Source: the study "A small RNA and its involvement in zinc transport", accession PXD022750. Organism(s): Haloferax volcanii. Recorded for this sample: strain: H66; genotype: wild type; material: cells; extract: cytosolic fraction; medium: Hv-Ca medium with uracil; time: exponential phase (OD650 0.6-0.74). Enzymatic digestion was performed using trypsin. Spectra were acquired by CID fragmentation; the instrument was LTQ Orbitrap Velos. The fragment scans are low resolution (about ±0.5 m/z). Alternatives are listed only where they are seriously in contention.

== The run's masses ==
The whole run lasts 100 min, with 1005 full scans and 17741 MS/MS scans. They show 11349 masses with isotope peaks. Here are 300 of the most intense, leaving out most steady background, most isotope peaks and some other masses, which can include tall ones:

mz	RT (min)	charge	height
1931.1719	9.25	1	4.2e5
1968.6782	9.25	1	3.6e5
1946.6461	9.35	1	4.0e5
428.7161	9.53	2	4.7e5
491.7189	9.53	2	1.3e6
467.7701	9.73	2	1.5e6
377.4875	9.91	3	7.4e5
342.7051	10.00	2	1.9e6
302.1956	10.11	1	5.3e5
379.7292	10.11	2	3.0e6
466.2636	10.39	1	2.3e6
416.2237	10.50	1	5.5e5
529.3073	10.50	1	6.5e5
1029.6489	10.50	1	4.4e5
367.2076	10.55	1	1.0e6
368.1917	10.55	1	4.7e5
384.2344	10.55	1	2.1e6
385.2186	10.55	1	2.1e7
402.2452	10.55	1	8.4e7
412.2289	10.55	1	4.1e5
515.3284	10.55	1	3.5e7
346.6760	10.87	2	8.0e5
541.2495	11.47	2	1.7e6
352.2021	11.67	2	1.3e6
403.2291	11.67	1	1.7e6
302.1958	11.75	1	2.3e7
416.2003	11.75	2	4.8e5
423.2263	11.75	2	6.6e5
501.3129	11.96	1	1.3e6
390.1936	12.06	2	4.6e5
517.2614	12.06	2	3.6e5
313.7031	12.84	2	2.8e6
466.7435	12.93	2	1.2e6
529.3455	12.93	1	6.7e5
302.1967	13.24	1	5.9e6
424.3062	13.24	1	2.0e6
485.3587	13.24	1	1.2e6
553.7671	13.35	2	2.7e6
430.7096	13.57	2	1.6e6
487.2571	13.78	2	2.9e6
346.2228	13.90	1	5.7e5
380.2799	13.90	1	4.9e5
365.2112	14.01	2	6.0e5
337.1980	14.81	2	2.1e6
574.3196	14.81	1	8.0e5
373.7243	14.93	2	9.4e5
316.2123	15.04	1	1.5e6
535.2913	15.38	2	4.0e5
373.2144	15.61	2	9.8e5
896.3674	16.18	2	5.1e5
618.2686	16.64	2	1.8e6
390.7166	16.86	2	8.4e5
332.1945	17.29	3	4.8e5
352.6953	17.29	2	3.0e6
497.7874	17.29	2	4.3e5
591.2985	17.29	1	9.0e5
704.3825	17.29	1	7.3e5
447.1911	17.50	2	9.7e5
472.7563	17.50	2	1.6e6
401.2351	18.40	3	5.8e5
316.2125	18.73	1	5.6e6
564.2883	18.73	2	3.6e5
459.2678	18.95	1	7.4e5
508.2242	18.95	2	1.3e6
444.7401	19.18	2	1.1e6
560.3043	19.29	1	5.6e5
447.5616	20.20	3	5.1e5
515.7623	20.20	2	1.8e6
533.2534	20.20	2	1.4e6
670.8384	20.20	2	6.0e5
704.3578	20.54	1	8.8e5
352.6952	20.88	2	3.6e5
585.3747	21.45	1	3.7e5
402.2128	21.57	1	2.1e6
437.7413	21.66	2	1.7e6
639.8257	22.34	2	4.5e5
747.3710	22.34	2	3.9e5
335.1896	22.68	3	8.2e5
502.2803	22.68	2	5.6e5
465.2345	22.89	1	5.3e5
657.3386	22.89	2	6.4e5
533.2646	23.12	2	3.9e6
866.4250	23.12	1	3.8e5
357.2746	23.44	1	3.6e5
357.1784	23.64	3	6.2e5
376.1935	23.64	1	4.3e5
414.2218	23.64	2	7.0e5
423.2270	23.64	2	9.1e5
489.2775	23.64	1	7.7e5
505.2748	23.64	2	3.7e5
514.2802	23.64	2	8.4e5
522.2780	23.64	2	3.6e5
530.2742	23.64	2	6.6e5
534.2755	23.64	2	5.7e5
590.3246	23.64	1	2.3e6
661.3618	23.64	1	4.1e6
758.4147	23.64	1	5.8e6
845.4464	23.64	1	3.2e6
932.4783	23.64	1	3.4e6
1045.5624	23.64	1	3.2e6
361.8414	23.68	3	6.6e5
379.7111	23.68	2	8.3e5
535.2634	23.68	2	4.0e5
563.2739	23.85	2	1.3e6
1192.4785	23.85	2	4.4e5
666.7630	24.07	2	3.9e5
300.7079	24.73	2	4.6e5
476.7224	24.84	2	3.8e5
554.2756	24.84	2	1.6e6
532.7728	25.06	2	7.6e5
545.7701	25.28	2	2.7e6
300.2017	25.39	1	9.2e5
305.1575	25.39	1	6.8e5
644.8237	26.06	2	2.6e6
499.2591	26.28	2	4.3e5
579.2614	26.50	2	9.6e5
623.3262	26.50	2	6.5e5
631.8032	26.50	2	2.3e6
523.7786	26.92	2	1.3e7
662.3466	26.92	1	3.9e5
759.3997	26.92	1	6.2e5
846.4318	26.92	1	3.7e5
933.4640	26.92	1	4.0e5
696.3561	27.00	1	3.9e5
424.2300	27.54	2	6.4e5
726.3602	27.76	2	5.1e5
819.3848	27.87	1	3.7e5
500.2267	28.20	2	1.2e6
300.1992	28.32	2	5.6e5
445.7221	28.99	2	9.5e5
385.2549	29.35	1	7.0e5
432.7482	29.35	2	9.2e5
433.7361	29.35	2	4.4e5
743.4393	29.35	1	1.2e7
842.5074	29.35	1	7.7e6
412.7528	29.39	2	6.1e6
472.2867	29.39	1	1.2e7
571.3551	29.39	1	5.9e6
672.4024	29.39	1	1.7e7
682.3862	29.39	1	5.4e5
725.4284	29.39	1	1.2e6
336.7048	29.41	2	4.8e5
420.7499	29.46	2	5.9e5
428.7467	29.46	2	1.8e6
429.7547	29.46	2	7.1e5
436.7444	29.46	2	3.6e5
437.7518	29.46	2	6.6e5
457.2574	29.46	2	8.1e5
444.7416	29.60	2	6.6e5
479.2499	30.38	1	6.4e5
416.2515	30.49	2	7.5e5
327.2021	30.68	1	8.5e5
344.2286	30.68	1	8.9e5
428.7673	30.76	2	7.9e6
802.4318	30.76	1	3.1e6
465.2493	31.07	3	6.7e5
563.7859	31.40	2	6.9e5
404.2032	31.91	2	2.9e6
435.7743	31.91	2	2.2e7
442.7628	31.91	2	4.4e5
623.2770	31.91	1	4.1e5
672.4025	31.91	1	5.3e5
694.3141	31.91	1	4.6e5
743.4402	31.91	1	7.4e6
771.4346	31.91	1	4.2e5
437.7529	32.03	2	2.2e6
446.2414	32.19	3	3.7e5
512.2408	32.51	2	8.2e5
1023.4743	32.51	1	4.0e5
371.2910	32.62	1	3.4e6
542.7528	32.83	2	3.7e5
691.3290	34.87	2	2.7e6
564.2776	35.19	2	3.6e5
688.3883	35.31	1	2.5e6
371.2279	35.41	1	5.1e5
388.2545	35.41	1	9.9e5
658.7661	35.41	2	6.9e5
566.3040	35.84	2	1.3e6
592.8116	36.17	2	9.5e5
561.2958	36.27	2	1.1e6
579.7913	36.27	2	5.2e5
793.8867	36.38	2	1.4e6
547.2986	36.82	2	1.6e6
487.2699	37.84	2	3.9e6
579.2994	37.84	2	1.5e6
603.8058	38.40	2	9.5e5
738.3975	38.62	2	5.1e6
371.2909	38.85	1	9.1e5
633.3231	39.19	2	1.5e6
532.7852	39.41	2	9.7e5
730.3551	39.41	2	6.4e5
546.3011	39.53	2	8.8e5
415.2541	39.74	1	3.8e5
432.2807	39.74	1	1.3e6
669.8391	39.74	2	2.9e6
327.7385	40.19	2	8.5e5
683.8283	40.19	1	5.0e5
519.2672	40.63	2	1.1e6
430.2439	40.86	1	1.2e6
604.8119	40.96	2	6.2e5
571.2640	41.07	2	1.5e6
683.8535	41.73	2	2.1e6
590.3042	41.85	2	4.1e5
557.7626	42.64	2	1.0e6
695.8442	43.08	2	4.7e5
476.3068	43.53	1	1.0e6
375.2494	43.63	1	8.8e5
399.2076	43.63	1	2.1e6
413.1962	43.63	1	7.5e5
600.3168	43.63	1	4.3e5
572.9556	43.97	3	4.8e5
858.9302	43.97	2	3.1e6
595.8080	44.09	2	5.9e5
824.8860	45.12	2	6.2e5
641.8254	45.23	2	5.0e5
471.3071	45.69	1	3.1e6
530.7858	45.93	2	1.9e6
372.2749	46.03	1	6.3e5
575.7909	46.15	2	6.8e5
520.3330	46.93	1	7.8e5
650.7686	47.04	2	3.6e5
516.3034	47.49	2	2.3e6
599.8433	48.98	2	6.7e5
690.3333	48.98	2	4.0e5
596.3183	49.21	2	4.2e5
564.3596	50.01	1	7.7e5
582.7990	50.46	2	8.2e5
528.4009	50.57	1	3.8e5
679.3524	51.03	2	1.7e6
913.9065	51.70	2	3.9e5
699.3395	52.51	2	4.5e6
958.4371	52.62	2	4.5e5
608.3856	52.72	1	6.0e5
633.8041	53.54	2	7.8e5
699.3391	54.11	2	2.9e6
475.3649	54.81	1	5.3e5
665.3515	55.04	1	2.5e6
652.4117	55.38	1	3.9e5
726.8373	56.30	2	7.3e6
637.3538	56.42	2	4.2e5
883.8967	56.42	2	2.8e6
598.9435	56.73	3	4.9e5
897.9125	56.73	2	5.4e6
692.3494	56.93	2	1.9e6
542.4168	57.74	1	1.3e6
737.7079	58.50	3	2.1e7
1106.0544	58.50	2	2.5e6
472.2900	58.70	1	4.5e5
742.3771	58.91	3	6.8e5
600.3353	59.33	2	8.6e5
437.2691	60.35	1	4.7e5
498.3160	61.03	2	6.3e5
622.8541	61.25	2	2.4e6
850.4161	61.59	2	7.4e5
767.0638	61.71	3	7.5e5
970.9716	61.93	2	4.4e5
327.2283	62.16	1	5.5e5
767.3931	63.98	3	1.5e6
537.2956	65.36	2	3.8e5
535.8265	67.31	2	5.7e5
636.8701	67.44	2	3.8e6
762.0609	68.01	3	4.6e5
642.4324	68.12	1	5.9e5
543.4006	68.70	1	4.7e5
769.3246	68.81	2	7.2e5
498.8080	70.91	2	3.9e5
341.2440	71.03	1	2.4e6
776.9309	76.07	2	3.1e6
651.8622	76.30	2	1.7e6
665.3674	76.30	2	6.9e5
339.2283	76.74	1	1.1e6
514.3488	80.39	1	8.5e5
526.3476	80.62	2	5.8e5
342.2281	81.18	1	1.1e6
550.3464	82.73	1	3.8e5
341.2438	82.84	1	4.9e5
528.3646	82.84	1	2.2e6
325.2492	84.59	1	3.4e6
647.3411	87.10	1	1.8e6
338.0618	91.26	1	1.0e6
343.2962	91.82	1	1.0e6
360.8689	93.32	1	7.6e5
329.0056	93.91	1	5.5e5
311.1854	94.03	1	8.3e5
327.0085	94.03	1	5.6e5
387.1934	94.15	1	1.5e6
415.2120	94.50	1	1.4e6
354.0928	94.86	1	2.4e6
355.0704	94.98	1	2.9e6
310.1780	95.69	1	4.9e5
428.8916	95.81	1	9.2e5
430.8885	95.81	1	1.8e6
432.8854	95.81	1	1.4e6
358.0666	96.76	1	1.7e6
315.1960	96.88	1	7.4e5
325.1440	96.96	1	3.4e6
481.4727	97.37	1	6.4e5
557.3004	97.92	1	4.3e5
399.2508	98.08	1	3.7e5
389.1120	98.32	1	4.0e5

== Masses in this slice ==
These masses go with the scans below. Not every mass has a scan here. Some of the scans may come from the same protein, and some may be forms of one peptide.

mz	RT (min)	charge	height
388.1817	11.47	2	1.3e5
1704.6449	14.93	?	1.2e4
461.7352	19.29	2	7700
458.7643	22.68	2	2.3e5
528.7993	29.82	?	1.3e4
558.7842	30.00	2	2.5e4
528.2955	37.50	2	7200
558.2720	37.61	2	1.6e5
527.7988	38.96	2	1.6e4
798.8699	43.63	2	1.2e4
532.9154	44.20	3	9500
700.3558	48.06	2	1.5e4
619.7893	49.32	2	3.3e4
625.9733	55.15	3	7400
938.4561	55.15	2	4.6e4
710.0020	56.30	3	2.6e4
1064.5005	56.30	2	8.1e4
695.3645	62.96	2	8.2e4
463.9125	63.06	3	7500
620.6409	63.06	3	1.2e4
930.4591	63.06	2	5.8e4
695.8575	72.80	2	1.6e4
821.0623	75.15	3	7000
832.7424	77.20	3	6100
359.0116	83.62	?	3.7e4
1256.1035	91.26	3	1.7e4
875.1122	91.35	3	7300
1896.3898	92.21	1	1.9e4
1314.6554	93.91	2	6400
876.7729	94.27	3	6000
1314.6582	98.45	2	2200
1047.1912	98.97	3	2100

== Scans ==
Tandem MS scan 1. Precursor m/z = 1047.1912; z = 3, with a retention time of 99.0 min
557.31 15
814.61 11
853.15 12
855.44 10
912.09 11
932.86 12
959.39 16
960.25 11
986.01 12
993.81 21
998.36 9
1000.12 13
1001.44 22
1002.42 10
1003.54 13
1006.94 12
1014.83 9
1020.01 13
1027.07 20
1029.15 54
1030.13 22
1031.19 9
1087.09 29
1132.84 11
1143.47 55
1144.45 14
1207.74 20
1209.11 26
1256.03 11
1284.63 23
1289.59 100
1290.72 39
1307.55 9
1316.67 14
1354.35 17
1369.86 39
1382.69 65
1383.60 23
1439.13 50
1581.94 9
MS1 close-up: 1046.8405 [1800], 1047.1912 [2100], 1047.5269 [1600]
Fragment annotation: [(912.09, "b16-H2O++"), (993.81, "y18++"), (1029.15, "y19++"), (1087.09, "y20++"), (1143.47, "y21++"), (1289.59, "y23++"), (1354.35, "y24++"), (1382.69, "y25++"), (1439.13, "y26++")]
Top hit: FNLGEYEIDAYLAVLEHGQ[Deamidated]LTASEIADR as its M+1 isotope
Estimated probability: 0.45
Alternative assignments: FNLGEYEIDAYLAVLEHGQLTASEIADR as its M+2 isotope - 0.40; none of these - 0.15
Either deamidation, or the instrument picked a heavier isotope.

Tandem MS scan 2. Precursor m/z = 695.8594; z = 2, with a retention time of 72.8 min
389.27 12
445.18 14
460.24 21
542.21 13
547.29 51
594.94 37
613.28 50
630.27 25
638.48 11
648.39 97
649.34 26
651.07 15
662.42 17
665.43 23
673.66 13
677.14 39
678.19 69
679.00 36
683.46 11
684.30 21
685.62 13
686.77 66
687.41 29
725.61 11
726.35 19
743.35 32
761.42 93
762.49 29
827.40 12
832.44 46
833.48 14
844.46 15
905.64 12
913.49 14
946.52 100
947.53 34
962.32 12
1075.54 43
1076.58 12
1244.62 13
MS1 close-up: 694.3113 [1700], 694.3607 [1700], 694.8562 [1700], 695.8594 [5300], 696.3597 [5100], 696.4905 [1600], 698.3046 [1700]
Fragment annotation: [(389.27, "y3"), (445.18, "b4"), (460.24, "y4"), (542.21, "b5-NH3"), (547.29, "y5"), (594.94, "y11++"), (613.28, "b6-NH3"), (630.27, "b6"), (638.48, "y12++"), (648.39, "y6"), (649.34, "y6 M+1"), (686.77, "precursor-H2O++"), (726.35, "b7-NH3"), (743.35, "b7"), (761.42, "y7"), (762.49, "y7 M+1"), (827.40, "b8-NH3"), (832.44, "y8"), (833.48, "y8 M+1"), (844.46, "b8"), (913.49, "b9-H2O"), (946.52, "y9"), (947.53, "y9 M+1"), (1075.54, "y10"), (1076.58, "y10 M+1"), (1244.62, "b12")]
Top hit: N[Deamidated]SLENALTSALEK
Estimated probability: 0.95

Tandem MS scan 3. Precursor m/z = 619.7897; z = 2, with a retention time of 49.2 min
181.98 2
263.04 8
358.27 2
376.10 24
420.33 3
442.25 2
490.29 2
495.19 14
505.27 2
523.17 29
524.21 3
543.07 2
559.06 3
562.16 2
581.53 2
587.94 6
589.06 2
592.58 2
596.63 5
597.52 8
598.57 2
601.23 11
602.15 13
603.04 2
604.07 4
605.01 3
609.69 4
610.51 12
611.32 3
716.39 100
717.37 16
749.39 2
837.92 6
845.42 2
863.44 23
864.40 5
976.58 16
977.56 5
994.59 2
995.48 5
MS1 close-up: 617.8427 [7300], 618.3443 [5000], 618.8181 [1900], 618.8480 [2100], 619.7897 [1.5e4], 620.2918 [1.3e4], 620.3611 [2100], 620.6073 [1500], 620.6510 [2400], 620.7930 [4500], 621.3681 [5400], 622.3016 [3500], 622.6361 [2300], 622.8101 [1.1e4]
Fragment annotation: [(263.04, "b2"), (358.27, "b3-H2O"), (376.10, "b3"), (490.29, "y4"), (495.19, "a4"), (505.27, "b4-H2O"), (523.17, "b4"), (524.21, "b4 M+1"), (601.23, "y5-H2O"), (602.15, "b5-H2O or y5-NH3"), (610.51, "precursor-H2O++"), (716.39, "y6"), (717.37, "y6 M+1"), (749.39, "b6"), (845.42, "y7-H2O"), (863.44, "y7"), (864.40, "y7 M+1"), (976.58, "y8"), (977.56, "y8 M+1")]
Top hit: DM[Oxidation]LFPETVDR
Estimated probability: 0.99

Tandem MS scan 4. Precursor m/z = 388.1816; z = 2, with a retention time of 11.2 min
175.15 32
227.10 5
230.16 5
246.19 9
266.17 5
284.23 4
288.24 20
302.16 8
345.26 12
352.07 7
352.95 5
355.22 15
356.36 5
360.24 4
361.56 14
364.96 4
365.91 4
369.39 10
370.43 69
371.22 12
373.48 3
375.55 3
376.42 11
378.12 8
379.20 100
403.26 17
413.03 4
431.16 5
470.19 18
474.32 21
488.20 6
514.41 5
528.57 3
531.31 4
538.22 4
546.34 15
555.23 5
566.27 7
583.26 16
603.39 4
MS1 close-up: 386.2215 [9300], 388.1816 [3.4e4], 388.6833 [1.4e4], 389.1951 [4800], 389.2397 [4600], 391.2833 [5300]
Fragment annotation: [(175.15, "y1"), (246.19, "y2"), (284.23, "b3-H2O"), (302.16, "b3"), (345.26, "y3"), (379.20, "precursor-H2O++"), (431.16, "b4"), (474.32, "y4"), (583.26, "b6-H2O"), (603.39, "y5")]
Top hit: DGEEVAR
Estimated probability: 0.99

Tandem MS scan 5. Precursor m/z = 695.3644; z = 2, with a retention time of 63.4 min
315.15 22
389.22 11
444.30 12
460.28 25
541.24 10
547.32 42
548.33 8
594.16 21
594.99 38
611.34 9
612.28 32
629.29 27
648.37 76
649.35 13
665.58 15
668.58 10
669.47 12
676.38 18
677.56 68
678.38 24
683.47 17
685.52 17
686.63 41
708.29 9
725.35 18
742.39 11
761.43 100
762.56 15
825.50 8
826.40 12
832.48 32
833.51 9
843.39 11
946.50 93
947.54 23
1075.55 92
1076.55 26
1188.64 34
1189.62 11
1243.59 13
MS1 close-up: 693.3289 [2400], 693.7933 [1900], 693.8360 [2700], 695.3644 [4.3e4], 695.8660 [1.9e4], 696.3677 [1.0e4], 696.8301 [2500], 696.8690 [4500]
Against scan 2, the neutral mass is about 0.99 Da lighter. Shared peaks include that scan's y4, y5, y6, y7, y8, y9, y10 and y11++.
Fragment annotation: [(315.15, "b3"), (389.22, "y3"), (444.30, "b4"), (460.28, "y4"), (541.24, "b5-NH3"), (547.32, "y5"), (548.33, "y5 M+1"), (594.99, "y11++"), (611.34, "b6-H2O"), (612.28, "b6-NH3"), (629.29, "b6"), (648.37, "y6"), (649.35, "y6 M+1"), (686.63, "precursor-H2O++"), (725.35, "b7-NH3"), (742.39, "b7"), (761.43, "y7"), (762.56, "y7 M+1"), (825.50, "b8-H2O"), (826.40, "b8-NH3"), (832.48, "y8"), (833.51, "y8 M+1"), (843.39, "b8"), (946.50, "y9"), (947.54, "y9 M+1"), (1075.55, "y10"), (1076.55, "y10 M+1"), (1188.64, "y11"), (1189.62, "y11 M+1"), (1243.59, "b12")]
Top hit: NSLENALTSALEK
Estimated probability: 0.99

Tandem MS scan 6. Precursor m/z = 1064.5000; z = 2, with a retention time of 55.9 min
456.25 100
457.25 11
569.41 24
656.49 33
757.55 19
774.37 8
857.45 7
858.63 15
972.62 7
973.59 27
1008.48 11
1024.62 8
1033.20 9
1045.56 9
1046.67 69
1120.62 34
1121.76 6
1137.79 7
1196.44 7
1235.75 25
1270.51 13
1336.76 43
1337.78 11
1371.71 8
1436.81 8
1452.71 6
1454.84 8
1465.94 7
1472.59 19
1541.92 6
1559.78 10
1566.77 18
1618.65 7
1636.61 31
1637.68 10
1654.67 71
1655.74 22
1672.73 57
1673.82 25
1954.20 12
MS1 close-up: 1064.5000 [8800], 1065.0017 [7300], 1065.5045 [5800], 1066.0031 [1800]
Fragment annotation: [(456.25, "y4"), (457.25, "y4 M+1"), (569.41, "y5"), (656.49, "y6"), (757.55, "y7"), (774.37, "b7-H2O"), (858.63, "y8"), (973.59, "y9"), (1008.48, "b9"), (1120.62, "y10"), (1121.76, "y10 M+1"), (1235.75, "y11"), (1270.51, "b11"), (1336.76, "y12"), (1337.78, "y12 M+1"), (1371.71, "b12"), (1465.94, "y13"), (1472.59, "b13"), (1559.78, "b14"), (1566.77, "y14"), (1654.67, "b15-H2O"), (1655.74, "b15-H2O M+1"), (1672.73, "b15"), (1673.82, "b15 M+1")]
Top hit: TTETETETDFDTTSLPAIR
Estimated probability: 0.99

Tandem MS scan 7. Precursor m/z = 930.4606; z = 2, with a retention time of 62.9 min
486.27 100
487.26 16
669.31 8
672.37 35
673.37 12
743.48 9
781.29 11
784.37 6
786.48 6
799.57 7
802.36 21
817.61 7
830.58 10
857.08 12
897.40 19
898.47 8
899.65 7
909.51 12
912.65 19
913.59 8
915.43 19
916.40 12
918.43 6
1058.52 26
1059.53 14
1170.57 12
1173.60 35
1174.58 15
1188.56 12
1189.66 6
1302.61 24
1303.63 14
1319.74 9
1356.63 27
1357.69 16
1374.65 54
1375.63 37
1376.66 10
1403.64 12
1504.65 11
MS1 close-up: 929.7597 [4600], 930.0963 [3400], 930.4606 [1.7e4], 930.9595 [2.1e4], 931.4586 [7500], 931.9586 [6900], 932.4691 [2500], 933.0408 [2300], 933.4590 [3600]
Fragment annotation: [(486.27, "y4"), (487.26, "y4 M+1"), (669.31, "b6-H2O"), (672.37, "y5"), (673.37, "y5 M+1"), (743.48, "y6"), (784.37, "b7-H2O"), (802.36, "b7"), (817.61, "y14++"), (830.58, "y7"), (909.51, "y8-H2O"), (915.43, "b8-H2O"), (916.40, "b8-H2O M+1"), (1058.52, "y9"), (1059.53, "y9 M+1"), (1170.57, "b11-H2O"), (1173.60, "y10"), (1174.58, "y10 M+1"), (1188.56, "b11"), (1189.66, "b11 M+1"), (1302.61, "y11"), (1303.63, "y11 M+1"), (1356.63, "b12-H2O"), (1357.69, "b12-H2O M+1"), (1374.65, "b12"), (1375.63, "b12 M+1"), (1403.64, "y12"), (1504.65, "y13")]
Top hit: LLETTEDMPSAWPIEK
Estimated probability: 0.99

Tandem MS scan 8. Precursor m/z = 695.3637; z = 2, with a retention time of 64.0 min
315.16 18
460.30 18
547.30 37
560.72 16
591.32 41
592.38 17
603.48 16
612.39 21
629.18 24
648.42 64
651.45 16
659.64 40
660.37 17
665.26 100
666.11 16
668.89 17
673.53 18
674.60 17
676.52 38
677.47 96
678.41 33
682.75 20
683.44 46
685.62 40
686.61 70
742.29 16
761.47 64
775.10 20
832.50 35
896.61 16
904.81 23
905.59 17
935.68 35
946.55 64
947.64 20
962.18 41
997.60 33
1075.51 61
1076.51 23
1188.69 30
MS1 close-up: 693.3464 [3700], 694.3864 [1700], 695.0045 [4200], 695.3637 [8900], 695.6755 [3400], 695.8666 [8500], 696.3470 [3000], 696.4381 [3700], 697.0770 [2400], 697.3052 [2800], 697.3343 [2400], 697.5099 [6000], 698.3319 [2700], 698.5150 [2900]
Same precursor as scan 5. Recurring here: scan 5's y4, y5, y6, y7, y8, y9, y10 and y11.
Fragment annotation: [(315.16, "b3"), (460.30, "y4"), (547.30, "y5"), (629.18, "b6"), (648.42, "y6"), (686.61, "precursor-H2O++"), (742.29, "b7"), (761.47, "y7"), (832.50, "y8"), (946.55, "y9"), (947.64, "y9 M+1"), (1075.51, "y10"), (1076.51, "y10 M+1"), (1188.69, "y11")]
Top hit: NSLENALTSALEK
Estimated probability: 0.99

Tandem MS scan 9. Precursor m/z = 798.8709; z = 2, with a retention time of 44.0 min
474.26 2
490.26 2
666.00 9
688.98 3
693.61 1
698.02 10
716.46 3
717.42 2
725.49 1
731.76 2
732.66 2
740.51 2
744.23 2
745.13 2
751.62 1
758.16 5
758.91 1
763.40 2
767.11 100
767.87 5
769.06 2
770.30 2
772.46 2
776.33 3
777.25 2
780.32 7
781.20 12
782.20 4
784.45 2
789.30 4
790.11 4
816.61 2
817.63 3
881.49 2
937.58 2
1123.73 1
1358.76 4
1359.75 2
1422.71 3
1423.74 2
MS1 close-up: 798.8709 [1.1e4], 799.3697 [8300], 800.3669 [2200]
Fragment annotation: [(474.26, "b4"), (490.26, "y4"), (688.98, "y11-H2O++"), (698.02, "y11++"), (881.49, "b7"), (1422.71, "b12"), (1423.74, "b12 M+1")]
Top hit: SDRDM[Oxidation]LFPETVDR
Estimated probability: 0.90

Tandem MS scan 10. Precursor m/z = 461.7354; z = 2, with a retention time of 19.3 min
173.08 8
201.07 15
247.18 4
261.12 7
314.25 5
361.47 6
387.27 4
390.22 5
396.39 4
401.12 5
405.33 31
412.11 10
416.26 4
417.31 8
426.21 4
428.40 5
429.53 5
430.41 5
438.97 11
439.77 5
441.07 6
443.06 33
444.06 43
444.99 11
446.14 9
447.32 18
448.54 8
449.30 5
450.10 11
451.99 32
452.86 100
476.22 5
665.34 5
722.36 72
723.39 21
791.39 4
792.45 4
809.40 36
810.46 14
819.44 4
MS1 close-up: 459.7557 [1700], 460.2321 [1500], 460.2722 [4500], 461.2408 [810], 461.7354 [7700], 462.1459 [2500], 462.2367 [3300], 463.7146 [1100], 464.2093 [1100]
Fragment annotation: no assignments
Top hit: unidentified

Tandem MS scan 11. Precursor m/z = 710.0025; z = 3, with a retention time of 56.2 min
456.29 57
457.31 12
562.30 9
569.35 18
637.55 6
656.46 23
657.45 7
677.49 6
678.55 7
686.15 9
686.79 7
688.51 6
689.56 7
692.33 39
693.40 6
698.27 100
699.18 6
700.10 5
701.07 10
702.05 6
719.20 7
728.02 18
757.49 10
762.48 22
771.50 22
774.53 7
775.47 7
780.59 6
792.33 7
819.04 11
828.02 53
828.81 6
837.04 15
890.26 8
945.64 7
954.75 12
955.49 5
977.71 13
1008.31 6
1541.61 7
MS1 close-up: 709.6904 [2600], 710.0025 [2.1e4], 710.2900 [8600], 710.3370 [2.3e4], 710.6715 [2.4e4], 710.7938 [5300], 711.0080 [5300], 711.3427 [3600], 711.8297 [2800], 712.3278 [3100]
Same neutral mass as scan 6, at another charge and at about the same time. Recurring here: that scan's b9, y4, y5, y6 and y7.
Fragment annotation: [(456.29, "y4"), (457.31, "y4 M+1"), (562.30, "b5"), (569.35, "y5"), (656.46, "y6"), (657.45, "y6 M+1"), (677.49, "b12-H2O++"), (686.15, "b12++"), (728.02, "b13-H2O++"), (757.49, "y7"), (771.50, "b14-H2O++"), (780.59, "b14++"), (792.33, "b7"), (828.02, "b15-H2O++"), (837.04, "b15++"), (890.26, "y16-H2O++ or y16-NH3++"), (954.75, "y17-H2O++"), (955.49, "y9-H2O"), (977.71, "b18++"), (1008.31, "b9"), (1541.61, "b14-H2O")]
Top hit: TTETETETDFDTTSLPAIR
Estimated probability: 0.90

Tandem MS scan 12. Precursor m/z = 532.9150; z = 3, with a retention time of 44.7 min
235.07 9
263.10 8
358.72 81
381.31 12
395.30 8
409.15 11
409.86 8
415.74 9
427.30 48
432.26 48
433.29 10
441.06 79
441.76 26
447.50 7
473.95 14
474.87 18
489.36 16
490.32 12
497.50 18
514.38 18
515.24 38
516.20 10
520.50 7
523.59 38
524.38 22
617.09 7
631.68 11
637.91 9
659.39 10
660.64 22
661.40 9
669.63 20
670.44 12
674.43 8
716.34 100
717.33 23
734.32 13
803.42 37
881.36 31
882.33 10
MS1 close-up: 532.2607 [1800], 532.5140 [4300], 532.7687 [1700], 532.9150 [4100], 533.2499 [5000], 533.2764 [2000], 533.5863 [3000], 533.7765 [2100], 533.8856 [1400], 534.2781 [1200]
Relative to scan 3, the neutral mass is about 358.16 Da heavier. The peaks in common include that scan's y6. Moved by the same mass: that scan's b3 to 734.32 (b6 here), b4 to 881.36 (b7 here).
Fragment annotation: [(358.72, "y6++"), (432.26, "y7++"), (441.06, "b7++"), (716.34, "y6"), (717.33, "y6 M+1"), (734.32, "b6"), (881.36, "b7"), (882.33, "b7 M+1")]
Top hit: SDRDM[Oxidation]LFPETVDR
Estimated probability: 0.95

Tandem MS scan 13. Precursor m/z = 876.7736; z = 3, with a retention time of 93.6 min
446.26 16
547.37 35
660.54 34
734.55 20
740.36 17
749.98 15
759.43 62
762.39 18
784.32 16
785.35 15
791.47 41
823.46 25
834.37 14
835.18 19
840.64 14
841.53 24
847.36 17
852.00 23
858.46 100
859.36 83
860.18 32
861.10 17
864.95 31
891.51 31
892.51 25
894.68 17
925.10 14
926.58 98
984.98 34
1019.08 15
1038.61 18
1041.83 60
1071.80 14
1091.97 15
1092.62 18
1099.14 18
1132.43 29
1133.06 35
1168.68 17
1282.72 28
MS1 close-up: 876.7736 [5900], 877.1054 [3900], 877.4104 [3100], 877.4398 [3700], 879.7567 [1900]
Fragment annotation: [(446.26, "y4"), (547.37, "y5"), (660.54, "y6"), (740.36, "b14-H2O++"), (759.43, "y7"), (762.39, "b7"), (840.64, "y8-H2O"), (841.53, "y8-NH3"), (858.46, "y8"), (891.51, "b8"), (925.10, "y18-H2O++"), (926.58, "b18-H2O++"), (984.98, "b19++"), (1038.61, "b9"), (1041.83, "b20++"), (1091.97, "b21++")]
Top hit: FADVTDLEFESGSVATTVVLTVDGR
Estimated probability: 0.90

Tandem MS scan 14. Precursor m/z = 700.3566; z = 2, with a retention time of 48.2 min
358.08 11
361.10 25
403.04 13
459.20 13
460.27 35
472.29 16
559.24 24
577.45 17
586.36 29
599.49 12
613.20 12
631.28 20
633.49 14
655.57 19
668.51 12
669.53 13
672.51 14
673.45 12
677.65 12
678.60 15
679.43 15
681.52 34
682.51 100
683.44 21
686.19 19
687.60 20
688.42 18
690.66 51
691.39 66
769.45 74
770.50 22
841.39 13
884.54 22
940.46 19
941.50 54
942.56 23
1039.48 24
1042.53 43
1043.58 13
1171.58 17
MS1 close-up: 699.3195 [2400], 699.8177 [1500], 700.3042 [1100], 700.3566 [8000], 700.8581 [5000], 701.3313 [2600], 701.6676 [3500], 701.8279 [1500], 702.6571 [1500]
Fragment annotation: [(358.08, "b3"), (361.10, "y3"), (459.20, "b4"), (460.27, "y4"), (559.24, "y5"), (577.45, "y11-H2O++"), (586.36, "y11++"), (613.20, "b6-H2O"), (631.28, "b6"), (672.51, "y6"), (691.39, "precursor-H2O++"), (769.45, "y7"), (770.50, "y7 M+1"), (841.39, "b8"), (884.54, "y8"), (940.46, "b9"), (941.50, "y9"), (942.56, "y9 M+1"), (1039.48, "b10"), (1042.53, "y10"), (1043.58, "y10 M+1"), (1171.58, "y11")]
Top hit: DIETGDPIVVEGR
Estimated probability: 0.99

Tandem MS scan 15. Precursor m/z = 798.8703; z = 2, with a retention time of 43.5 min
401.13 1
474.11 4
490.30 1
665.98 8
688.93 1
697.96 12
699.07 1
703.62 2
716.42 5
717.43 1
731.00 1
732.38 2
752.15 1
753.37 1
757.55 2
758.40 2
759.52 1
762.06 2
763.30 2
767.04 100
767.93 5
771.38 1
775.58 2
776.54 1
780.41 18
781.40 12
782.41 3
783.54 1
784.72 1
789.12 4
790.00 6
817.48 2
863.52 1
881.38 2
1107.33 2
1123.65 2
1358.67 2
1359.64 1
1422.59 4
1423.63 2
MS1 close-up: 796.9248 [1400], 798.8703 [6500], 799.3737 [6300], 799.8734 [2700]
Same precursor as scan 9. Shared peaks include that scan's b4, b7, b12 and y11++.
Fragment annotation: [(474.11, "b4"), (697.96, "y11++"), (790.00, "precursor-H2O++"), (881.38, "b7"), (1123.65, "y9"), (1422.59, "b12"), (1423.63, "b12 M+1")]
Top hit: SDRDM[Oxidation]LFPETVDR
Estimated probability: 0.99

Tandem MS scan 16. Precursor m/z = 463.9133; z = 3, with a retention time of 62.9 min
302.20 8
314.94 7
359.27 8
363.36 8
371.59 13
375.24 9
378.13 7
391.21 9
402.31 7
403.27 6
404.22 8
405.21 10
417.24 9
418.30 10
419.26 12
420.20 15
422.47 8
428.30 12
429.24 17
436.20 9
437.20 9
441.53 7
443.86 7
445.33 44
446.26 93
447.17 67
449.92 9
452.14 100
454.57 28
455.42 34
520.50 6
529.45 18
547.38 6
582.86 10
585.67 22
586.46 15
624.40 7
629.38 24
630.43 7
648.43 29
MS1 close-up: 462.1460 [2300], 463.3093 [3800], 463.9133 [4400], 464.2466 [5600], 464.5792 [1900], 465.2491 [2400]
Same neutral mass as scan 5, at another charge and at about the same time. Shared peaks include scan 5's b6, y5 and y6.
Fragment annotation: [(547.38, "y5"), (629.38, "b6"), (630.43, "b6 M+1"), (648.43, "y6")]
Top hit: NSLENALTSALEK
Estimated probability: 0.95

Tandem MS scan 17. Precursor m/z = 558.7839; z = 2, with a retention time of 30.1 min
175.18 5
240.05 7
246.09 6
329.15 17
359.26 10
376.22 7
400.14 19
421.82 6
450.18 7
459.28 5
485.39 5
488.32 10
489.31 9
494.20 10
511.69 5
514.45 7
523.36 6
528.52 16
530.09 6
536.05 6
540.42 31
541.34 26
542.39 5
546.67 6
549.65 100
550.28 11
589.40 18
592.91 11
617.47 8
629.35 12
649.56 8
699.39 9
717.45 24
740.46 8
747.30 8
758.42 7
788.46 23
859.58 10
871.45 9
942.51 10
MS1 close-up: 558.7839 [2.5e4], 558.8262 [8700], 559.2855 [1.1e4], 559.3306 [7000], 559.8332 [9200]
Fragment annotation: [(175.18, "y1"), (240.05, "b2-H2O"), (246.09, "y2"), (329.15, "b3"), (359.26, "y3"), (400.14, "b4"), (485.39, "y9-H2O++"), (488.32, "y4"), (549.65, "precursor-H2O++"), (589.40, "y5"), (629.35, "b6"), (699.39, "y6-H2O"), (717.45, "y6"), (740.46, "b7-H2O"), (758.42, "b7"), (788.46, "y7"), (859.58, "y8"), (871.45, "b8"), (942.51, "b9")]
Top hit: [Acetyl]-SQAAQTELAR
Estimated probability: 0.99

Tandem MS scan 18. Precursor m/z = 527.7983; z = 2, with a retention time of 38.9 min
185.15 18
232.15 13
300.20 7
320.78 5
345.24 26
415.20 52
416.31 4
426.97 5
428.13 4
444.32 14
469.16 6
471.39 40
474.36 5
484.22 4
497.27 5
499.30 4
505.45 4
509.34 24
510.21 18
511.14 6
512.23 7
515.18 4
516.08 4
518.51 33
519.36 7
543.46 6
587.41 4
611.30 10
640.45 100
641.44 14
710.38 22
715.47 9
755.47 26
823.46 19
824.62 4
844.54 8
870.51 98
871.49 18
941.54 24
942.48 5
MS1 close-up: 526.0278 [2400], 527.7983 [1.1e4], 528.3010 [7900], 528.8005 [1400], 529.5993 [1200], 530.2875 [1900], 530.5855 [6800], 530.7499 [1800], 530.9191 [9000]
Fragment annotation: [(185.15, "b2"), (232.15, "y2"), (300.20, "b3"), (320.78, "y6++"), (345.24, "y3"), (415.20, "b4"), (416.31, "b4 M+1"), (444.32, "y4"), (471.39, "y9++"), (484.22, "a5"), (512.23, "b5"), (518.51, "precursor-H2O++"), (543.46, "y5"), (611.30, "b6"), (640.45, "y6"), (641.44, "y6 M+1"), (710.38, "b7"), (755.47, "y7"), (823.46, "b8"), (824.62, "b8 M+1"), (870.51, "y8"), (871.49, "y8 M+1"), (941.54, "y9"), (942.48, "y9 M+1")]
Top hit: IADDPVVLGR
Estimated probability: 0.99

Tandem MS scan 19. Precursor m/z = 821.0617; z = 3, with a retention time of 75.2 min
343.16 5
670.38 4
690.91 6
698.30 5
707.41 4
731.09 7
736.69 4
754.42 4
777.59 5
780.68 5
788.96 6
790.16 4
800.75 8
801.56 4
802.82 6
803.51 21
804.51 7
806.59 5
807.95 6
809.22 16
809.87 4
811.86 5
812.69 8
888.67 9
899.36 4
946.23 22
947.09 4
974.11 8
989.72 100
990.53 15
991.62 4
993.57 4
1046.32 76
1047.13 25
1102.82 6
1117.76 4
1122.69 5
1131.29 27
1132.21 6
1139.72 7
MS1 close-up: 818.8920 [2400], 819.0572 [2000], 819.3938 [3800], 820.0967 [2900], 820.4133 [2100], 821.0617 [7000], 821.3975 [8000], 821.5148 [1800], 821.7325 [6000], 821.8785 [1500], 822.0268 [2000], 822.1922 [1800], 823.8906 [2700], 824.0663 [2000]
Fragment annotation: [(731.09, "y13++"), (780.68, "y14++"), (809.22, "b15++"), (888.67, "y16++"), (946.23, "y17++"), (989.72, "y18++"), (1046.32, "y19++"), (1102.82, "y20++"), (1131.29, "y21++")]
Top hit: AEGLLSDESVDEFSHAAEQLSVK
Estimated probability: 0.90

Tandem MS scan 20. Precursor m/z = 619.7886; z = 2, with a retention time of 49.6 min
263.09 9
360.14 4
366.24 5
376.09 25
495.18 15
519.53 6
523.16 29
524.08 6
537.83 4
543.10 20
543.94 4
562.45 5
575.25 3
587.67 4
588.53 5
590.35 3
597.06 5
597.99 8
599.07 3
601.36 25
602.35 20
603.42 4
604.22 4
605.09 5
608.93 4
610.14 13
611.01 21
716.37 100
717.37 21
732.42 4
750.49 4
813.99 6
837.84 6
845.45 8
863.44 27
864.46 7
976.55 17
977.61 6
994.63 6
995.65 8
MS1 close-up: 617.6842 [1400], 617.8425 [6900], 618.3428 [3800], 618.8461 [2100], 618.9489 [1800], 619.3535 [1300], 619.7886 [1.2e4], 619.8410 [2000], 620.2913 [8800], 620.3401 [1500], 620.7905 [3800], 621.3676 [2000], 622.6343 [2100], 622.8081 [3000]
The same precursor as scan 3 and at about the same time. The peaks in common include that scan's b2, b3, b4, y6, y7 and y8.
Fragment annotation: [(263.09, "b2"), (376.09, "b3"), (495.18, "a4"), (523.16, "b4"), (524.08, "b4 M+1"), (562.45, "y9++"), (601.36, "y5-H2O"), (611.01, "precursor-H2O++"), (716.37, "y6"), (717.37, "y6 M+1"), (845.45, "y7-H2O"), (863.44, "y7"), (864.46, "y7 M+1"), (976.55, "y8"), (977.61, "y8 M+1")]
Top hit: DM[Oxidation]LFPETVDR
Estimated probability: 0.90

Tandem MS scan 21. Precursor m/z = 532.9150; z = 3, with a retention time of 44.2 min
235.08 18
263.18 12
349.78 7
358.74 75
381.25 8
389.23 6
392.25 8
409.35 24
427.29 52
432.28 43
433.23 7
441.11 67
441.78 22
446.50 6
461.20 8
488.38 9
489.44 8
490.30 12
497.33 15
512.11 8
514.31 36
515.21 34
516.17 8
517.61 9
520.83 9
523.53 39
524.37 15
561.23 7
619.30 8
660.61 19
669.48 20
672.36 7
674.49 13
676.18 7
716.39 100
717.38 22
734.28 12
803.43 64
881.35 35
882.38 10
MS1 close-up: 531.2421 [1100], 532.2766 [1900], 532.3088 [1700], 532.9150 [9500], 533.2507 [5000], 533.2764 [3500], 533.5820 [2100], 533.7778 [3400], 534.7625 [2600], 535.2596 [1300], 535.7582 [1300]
The same precursor as scan 12 and at about the same time. Shared peaks include that scan's b6, b7, b7++, y6, y6++ and y7++.
Fragment annotation: [(349.78, "y6-H2O++"), (358.74, "y6++"), (389.23, "y3"), (432.28, "y7++"), (441.11, "b7++"), (490.30, "y4"), (619.30, "y5"), (716.39, "y6"), (717.38, "y6 M+1"), (734.28, "b6"), (881.35, "b7"), (882.38, "b7 M+1")]
Top hit: SDRDM[Oxidation]LFPETVDR
Estimated probability: 0.99

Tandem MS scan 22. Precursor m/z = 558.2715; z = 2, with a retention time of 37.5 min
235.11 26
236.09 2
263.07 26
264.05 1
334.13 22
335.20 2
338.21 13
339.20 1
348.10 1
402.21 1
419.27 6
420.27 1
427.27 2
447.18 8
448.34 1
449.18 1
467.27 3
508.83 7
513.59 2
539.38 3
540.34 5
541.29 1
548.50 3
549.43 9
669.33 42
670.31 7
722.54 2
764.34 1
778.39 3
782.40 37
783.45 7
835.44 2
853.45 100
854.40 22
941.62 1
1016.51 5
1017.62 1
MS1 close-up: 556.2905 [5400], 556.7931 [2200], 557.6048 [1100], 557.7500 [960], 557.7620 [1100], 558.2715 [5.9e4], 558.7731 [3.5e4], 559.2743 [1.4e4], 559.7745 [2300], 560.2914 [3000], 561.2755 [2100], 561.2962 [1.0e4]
Fragment annotation: [(235.11, "a2"), (263.07, "b2"), (334.13, "b3"), (338.21, "y2"), (419.27, "a4"), (427.27, "y7++"), (447.18, "b4"), (448.34, "b4 M+1"), (467.27, "y3"), (508.83, "y8++"), (549.43, "precursor-H2O++"), (669.33, "y5"), (670.31, "y5 M+1"), (778.39, "b7"), (782.40, "y6"), (783.45, "y6 M+1"), (835.44, "y7-H2O"), (853.45, "y7"), (854.40, "y7 M+1"), (1016.51, "y8"), (1017.62, "y8 M+1")]
Top hit: VYALDSEYR
Estimated probability: 0.99

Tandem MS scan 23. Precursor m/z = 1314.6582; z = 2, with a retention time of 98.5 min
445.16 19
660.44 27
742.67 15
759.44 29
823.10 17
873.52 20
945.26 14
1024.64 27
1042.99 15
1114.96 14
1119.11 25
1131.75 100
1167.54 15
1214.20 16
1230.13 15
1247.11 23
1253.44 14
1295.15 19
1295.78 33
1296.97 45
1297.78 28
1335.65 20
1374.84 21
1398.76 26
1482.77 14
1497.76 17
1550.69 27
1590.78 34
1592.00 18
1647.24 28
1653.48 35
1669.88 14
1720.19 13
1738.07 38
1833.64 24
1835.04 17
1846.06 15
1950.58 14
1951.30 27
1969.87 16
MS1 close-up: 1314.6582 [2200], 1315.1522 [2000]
Fragment annotation: [(660.44, "y6"), (759.44, "y7"), (873.52, "b8-H2O"), (1131.75, "y11"), (1167.54, "b10"), (1374.84, "y14"), (1398.76, "b13"), (1497.76, "b14"), (1550.69, "b15-H2O"), (1590.78, "y16"), (1669.88, "b16"), (1738.07, "y17")]
Top hit: FADVTDLEFESGSVATTVVLTVDGR
Estimated probability: 0.90

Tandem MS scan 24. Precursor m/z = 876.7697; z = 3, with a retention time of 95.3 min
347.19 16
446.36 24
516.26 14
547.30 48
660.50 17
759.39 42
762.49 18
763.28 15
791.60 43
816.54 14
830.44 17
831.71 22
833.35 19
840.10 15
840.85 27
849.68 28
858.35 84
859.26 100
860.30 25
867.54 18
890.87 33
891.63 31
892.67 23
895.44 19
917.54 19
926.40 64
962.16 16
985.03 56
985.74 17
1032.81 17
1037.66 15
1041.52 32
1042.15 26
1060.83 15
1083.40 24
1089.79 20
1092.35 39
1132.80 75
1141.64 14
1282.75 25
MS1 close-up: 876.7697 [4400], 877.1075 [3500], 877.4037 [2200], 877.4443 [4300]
The same precursor as scan 13, but 2 min later. Shared peaks include scan 13's b19++, b20++, b21++, y4, y5, y6, y7 and y8.
Fragment annotation: [(347.19, "y3"), (446.36, "y4"), (516.26, "b5-H2O"), (547.30, "y5"), (660.50, "y6"), (759.39, "y7"), (762.49, "b7"), (858.35, "y8"), (926.40, "b18-H2O++"), (985.03, "b19++"), (1032.81, "b20-H2O++"), (1041.52, "b20++"), (1060.83, "y10"), (1089.79, "y21-H2O++"), (1092.35, "b21++"), (1132.80, "b22-H2O++"), (1141.64, "b22++")]
Top hit: FADVTDLEFESGSVATTVVLTVDGR
Estimated probability: 0.90

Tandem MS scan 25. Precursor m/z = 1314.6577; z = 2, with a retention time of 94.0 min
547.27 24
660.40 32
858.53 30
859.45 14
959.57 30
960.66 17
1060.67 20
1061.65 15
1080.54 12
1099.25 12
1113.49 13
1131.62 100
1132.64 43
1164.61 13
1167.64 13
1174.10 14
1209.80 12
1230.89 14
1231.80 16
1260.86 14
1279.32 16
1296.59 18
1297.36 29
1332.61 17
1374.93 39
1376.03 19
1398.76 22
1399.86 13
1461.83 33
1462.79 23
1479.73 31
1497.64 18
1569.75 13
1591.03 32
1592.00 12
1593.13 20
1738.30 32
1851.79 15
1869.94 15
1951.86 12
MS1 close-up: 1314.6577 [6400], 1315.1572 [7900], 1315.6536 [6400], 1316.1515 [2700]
The same precursor as scan 23, but 4 min earlier. The peaks in common include scan 23's b10, b13, b14, y6, y11, y14, y16 and y17.
Fragment annotation: [(547.27, "y5"), (660.40, "y6"), (858.53, "y8"), (859.45, "y8 M+1"), (959.57, "y9"), (960.66, "y9 M+1"), (1060.67, "y10"), (1061.65, "y10 M+1"), (1131.62, "y11"), (1132.64, "y11 M+1"), (1167.64, "b10"), (1230.89, "y12"), (1374.93, "y14"), (1376.03, "y14 M+1"), (1398.76, "b13"), (1399.86, "b13 M+1"), (1461.83, "y15"), (1462.79, "y15 M+1"), (1479.73, "b14-H2O"), (1497.64, "b14"), (1591.03, "y16"), (1592.00, "y16 M+1"), (1738.30, "y17"), (1851.79, "b18-H2O"), (1869.94, "b18")]
Top hit: FADVTDLEFESGSVATTVVLTVDGR
Estimated probability: 0.99

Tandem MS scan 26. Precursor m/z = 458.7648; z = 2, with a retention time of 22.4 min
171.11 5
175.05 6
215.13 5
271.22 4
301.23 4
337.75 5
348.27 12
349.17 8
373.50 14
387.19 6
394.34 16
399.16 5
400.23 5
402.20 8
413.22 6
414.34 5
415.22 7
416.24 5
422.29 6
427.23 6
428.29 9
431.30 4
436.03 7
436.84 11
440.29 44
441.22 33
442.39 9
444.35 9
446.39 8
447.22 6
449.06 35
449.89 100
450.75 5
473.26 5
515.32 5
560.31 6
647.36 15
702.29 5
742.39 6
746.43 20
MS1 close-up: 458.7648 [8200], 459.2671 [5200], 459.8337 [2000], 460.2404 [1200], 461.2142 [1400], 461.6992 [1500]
Fragment annotation: [(171.11, "b2"), (175.05, "y1"), (271.22, "y2-H2O"), (402.20, "y3"), (444.35, "b5"), (449.89, "precursor-H2O++"), (473.26, "y4"), (515.32, "b6"), (560.31, "y5"), (647.36, "y6"), (742.39, "b8"), (746.43, "y7")]
Top hit: AVVSSALNR
Estimated probability: 0.99

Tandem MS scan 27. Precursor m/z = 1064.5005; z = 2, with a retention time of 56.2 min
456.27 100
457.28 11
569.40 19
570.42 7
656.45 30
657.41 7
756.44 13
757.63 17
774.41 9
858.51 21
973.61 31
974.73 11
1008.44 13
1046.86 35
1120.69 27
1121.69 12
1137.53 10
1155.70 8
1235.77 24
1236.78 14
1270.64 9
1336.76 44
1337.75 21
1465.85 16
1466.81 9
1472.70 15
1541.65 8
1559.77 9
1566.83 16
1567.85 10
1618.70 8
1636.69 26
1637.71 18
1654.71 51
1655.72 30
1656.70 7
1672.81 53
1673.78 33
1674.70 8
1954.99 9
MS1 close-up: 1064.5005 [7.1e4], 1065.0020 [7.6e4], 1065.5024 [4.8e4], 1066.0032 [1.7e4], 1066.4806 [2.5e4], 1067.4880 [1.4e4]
Same neutral mass as scan 11, at another charge and at about the same time. The peaks in common include scan 11's b9, y4, y5, y6 and y7.
Fragment annotation: [(456.27, "y4"), (457.28, "y4 M+1"), (569.40, "y5"), (570.42, "y5 M+1"), (656.45, "y6"), (657.41, "y6 M+1"), (757.63, "y7"), (774.41, "b7-H2O"), (858.51, "y8"), (973.61, "y9"), (974.73, "y9 M+1"), (1008.44, "b9"), (1120.69, "y10"), (1121.69, "y10 M+1"), (1137.53, "b10-H2O"), (1155.70, "b10"), (1235.77, "y11"), (1236.78, "y11 M+1"), (1270.64, "b11"), (1336.76, "y12"), (1337.75, "y12 M+1"), (1465.85, "y13"), (1466.81, "y13 M+1"), (1472.70, "b13"), (1541.65, "b14-H2O"), (1559.77, "b14"), (1566.83, "y14"), (1567.85, "y14 M+1"), (1654.71, "b15-H2O"), (1655.72, "b15-H2O M+1"), (1672.81, "b15"), (1673.78, "b15 M+1")]
Top hit: TTETETETDFDTTSLPAIR
Estimated probability: 0.99

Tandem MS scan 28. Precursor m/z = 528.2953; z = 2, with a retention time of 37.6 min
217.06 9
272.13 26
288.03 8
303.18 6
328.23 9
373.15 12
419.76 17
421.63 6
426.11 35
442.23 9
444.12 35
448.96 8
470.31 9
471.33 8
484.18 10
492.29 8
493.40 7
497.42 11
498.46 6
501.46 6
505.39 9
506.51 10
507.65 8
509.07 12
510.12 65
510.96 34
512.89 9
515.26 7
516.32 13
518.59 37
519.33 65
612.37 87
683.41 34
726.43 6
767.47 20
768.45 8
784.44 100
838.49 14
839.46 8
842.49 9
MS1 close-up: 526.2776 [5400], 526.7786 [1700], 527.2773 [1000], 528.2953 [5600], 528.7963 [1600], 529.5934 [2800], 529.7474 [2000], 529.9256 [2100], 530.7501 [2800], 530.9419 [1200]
Fragment annotation: [(272.13, "b3"), (303.18, "y3"), (373.15, "b4"), (426.11, "b5-H2O"), (442.23, "y9++"), (444.12, "b5"), (515.26, "y5"), (519.33, "precursor-H2O++"), (612.37, "y6"), (683.41, "y7"), (767.47, "y8-NH3"), (768.45, "y8-NH3 M+1"), (784.44, "y8")]
Top hit: DGVTAPIVGAR
Estimated probability: 0.99

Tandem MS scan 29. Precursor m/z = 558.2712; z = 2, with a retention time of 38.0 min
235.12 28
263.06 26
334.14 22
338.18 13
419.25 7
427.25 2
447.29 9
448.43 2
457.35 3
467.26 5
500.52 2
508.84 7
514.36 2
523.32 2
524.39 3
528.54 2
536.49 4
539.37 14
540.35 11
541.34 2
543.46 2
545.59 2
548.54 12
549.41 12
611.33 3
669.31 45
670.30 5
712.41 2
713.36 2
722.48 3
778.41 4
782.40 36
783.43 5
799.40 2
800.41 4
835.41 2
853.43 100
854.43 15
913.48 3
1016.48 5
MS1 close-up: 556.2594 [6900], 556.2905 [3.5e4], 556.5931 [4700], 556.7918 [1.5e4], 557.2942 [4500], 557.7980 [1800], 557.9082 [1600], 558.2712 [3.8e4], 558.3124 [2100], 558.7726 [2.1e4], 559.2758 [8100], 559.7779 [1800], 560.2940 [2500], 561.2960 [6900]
The same precursor as scan 22 and at about the same time. Shared peaks include that scan's y2, y3, y5, y6, y7, y7++, y8 and y8++.
Fragment annotation: [(235.12, "a2"), (263.06, "b2"), (334.14, "b3"), (338.18, "y2"), (419.25, "a4"), (427.25, "y7++"), (447.29, "b4"), (448.43, "b4 M+1"), (467.26, "y3"), (508.84, "y8++"), (669.31, "y5"), (670.30, "y5 M+1"), (778.41, "b7"), (782.40, "y6"), (783.43, "y6 M+1"), (835.41, "y7-H2O"), (853.43, "y7"), (854.43, "y7 M+1"), (913.48, "a8"), (1016.48, "y8")]
Top hit: VYALDSEYR
Estimated probability: 0.99

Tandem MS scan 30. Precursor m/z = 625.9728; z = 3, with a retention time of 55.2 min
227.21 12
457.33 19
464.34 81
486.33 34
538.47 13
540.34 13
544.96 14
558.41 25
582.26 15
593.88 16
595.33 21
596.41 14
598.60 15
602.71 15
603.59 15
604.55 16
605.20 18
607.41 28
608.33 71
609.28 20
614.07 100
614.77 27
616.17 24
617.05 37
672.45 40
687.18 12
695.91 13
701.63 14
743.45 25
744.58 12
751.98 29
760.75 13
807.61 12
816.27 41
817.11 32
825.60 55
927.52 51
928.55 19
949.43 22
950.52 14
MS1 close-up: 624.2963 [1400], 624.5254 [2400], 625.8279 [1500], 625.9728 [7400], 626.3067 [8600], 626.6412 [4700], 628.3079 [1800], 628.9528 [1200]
Compared with scan 7, the neutral mass is about 15.99 Da heavier. Recurring here: that scan's y4, y5 and y6. Moved by the same mass, divided by the ion's charge: that scan's y14++ to 825.60.
Fragment annotation: [(227.21, "b2"), (457.33, "b4"), (464.34, "y8++"), (486.33, "y4"), (540.34, "b5-H2O"), (558.41, "b5 or b10-H2O++"), (593.88, "b11-H2O++"), (595.33, "y10++"), (602.71, "b11++"), (672.45, "y5"), (695.91, "b12++"), (743.45, "y6"), (751.98, "y13-H2O++"), (760.75, "y13++"), (825.60, "y14++"), (927.52, "y8"), (928.55, "y8 M+1"), (949.43, "b8"), (950.52, "b8 M+1")]
Top hit: LLETTEDM[Oxidation]PSAWPIEK
Estimated probability: 0.99

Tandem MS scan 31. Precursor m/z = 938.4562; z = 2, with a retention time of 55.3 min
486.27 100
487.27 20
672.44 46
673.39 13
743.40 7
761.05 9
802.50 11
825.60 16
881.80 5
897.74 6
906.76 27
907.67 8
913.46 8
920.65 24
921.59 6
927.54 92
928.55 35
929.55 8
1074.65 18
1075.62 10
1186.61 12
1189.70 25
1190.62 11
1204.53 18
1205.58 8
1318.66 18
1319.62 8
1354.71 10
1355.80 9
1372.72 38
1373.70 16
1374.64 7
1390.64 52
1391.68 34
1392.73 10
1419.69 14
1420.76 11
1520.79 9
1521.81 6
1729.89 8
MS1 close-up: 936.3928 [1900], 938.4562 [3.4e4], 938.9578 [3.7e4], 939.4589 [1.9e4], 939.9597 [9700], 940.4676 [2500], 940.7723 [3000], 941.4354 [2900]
Same neutral mass as scan 30, at another charge and at about the same time. Recurring here: that scan's y4, y5, y6, y8, y13++ and y14++.
Fragment annotation: [(486.27, "y4"), (487.27, "y4 M+1"), (672.44, "y5"), (673.39, "y5 M+1"), (743.40, "y6"), (761.05, "y13++"), (802.50, "b7"), (825.60, "y14++"), (881.80, "y15++"), (927.54, "y8"), (928.55, "y8 M+1"), (1074.65, "y9"), (1075.62, "y9 M+1"), (1186.61, "b11-H2O"), (1189.70, "y10"), (1190.62, "y10 M+1"), (1204.53, "b11"), (1205.58, "b11 M+1"), (1318.66, "y11"), (1319.62, "y11 M+1"), (1372.72, "b12-H2O"), (1373.70, "b12-H2O M+1"), (1390.64, "b12"), (1391.68, "b12 M+1"), (1419.69, "y12"), (1420.76, "y12 M+1"), (1520.79, "y13"), (1521.81, "y13 M+1"), (1729.89, "b15")]
Top hit: LLETTEDM[Oxidation]PSAWPIEK
Estimated probability: 0.99

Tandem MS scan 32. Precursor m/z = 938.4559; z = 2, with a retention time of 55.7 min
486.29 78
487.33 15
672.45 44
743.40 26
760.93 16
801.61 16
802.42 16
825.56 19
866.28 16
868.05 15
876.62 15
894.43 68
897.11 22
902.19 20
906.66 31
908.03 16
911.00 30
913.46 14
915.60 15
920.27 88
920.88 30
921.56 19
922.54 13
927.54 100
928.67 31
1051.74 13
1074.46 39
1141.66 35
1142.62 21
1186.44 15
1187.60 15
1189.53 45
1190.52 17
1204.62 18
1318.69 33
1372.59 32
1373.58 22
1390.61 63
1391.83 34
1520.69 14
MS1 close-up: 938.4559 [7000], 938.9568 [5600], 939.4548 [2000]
Same precursor as scan 31 and at about the same time. Shared peaks include scan 31's y6, y8, y9, y10, y11, y13, y13++ and y14++.
Fragment annotation: [(486.29, "y4"), (487.33, "y4 M+1"), (672.45, "y5"), (743.40, "y6"), (760.93, "y13++"), (825.56, "y14++"), (927.54, "y8"), (928.67, "y8 M+1"), (1074.46, "y9"), (1186.44, "b11-H2O"), (1189.53, "y10"), (1190.52, "y10 M+1"), (1204.62, "b11"), (1318.69, "y11"), (1372.59, "b12-H2O"), (1373.58, "b12-H2O M+1"), (1390.61, "b12"), (1520.69, "y13")]
Top hit: LLETTEDM[Oxidation]PSAWPIEK
Estimated probability: 0.99

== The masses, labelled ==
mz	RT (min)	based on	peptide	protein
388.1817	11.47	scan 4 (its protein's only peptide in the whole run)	DGEEVAR	VWA domain-containing protein (A0A558G9S6) (rests on one peptide)
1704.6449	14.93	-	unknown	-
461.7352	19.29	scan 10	unknown	-
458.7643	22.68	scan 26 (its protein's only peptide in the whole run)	AVVSSALNR	Mechanosensitive ion channel (A0A558G7D2) (rests on one peptide)
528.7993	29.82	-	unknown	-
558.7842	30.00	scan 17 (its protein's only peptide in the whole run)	[Acetyl]-SQAAQTELAR	Uncharacterized protein (A0A558G917) (rests on one peptide)
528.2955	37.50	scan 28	DGVTAPIVGAR	Aldo/keto reductase (O34185)
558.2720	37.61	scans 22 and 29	VYALDSEYR	cas8b
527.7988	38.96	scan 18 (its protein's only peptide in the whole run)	IADDPVVLGR	hdrA (rests on one peptide)
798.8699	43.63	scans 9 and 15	SDRDM[Oxidation]LFPETVDR	cas8b
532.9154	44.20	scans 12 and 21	SDRDM[Oxidation]LFPETVDR	cas8b
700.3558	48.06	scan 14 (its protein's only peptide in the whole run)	DIETGDPIVVEGR	TrmB family transcriptional regulator (A0A8T5C107) (rests on one peptide)
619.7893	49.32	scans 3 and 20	DM[Oxidation]LFPETVDR	cas8b
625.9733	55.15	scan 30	LLETTEDM[Oxidation]PSAWPIEK	cas8b
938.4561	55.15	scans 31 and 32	LLETTEDM[Oxidation]PSAWPIEK	cas8b
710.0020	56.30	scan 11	TTETETETDFDTTSLPAIR	cas8b
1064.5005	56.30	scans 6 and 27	TTETETETDFDTTSLPAIR	cas8b
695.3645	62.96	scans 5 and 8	NSLENALTSALEK	cas8b
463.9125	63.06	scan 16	NSLENALTSALEK	cas8b
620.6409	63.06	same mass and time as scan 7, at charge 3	LLETTEDMPSAWPIEK	cas8b
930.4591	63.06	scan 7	LLETTEDMPSAWPIEK	cas8b
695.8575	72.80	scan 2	N[Deamidated]SLENALTSALEK	cas8b
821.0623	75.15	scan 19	AEGLLSDESVDEFSHAAEQLSVK	DUF7115 domain-containing protein (A0A847TZU2)
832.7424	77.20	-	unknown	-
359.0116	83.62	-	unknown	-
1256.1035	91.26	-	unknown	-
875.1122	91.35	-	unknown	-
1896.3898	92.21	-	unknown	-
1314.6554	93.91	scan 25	FADVTDLEFESGSVATTVVLTVDGR	DUF7115 domain-containing protein (A0A847TZU2)
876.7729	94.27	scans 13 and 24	FADVTDLEFESGSVATTVVLTVDGR	DUF7115 domain-containing protein (A0A847TZU2)
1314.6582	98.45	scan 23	FADVTDLEFESGSVATTVVLTVDGR	DUF7115 domain-containing protein (A0A847TZU2)
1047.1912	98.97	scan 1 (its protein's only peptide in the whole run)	FNLGEYEIDAYLAVLEHGQ[Deamidated]LTASEIADR as its M+1 isotope (uncertain)	TrmB family transcriptional regulator (A0A8T5C107) (rests on one peptide)

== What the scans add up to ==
- Scans 1 and 14: 2 peptides of TrmB family transcriptional regulator (JK351_04595, A0A8T5C107). These scans cover residues 16-43 and 286-298 of its 353 residues.
- Scans 2, 3, 5, 6, 7, 8, 9, 11, 12, 15, 16, 20, 21, 22, 27, 29, 30, 31 and 32: 6 peptides of CRISPR-associated protein Cas8b (cas8b, D4GQN5). These scans cover residues 546-564, 621-633 and 636-673 of its 717 residues.
- Scans 13, 19, 23, 24 and 25: 2 peptides of DUF7115 domain-containing protein (GOC85_16345, A0A847TZU2). These scans cover residues 40-62 and 150-174 of its 387 residues.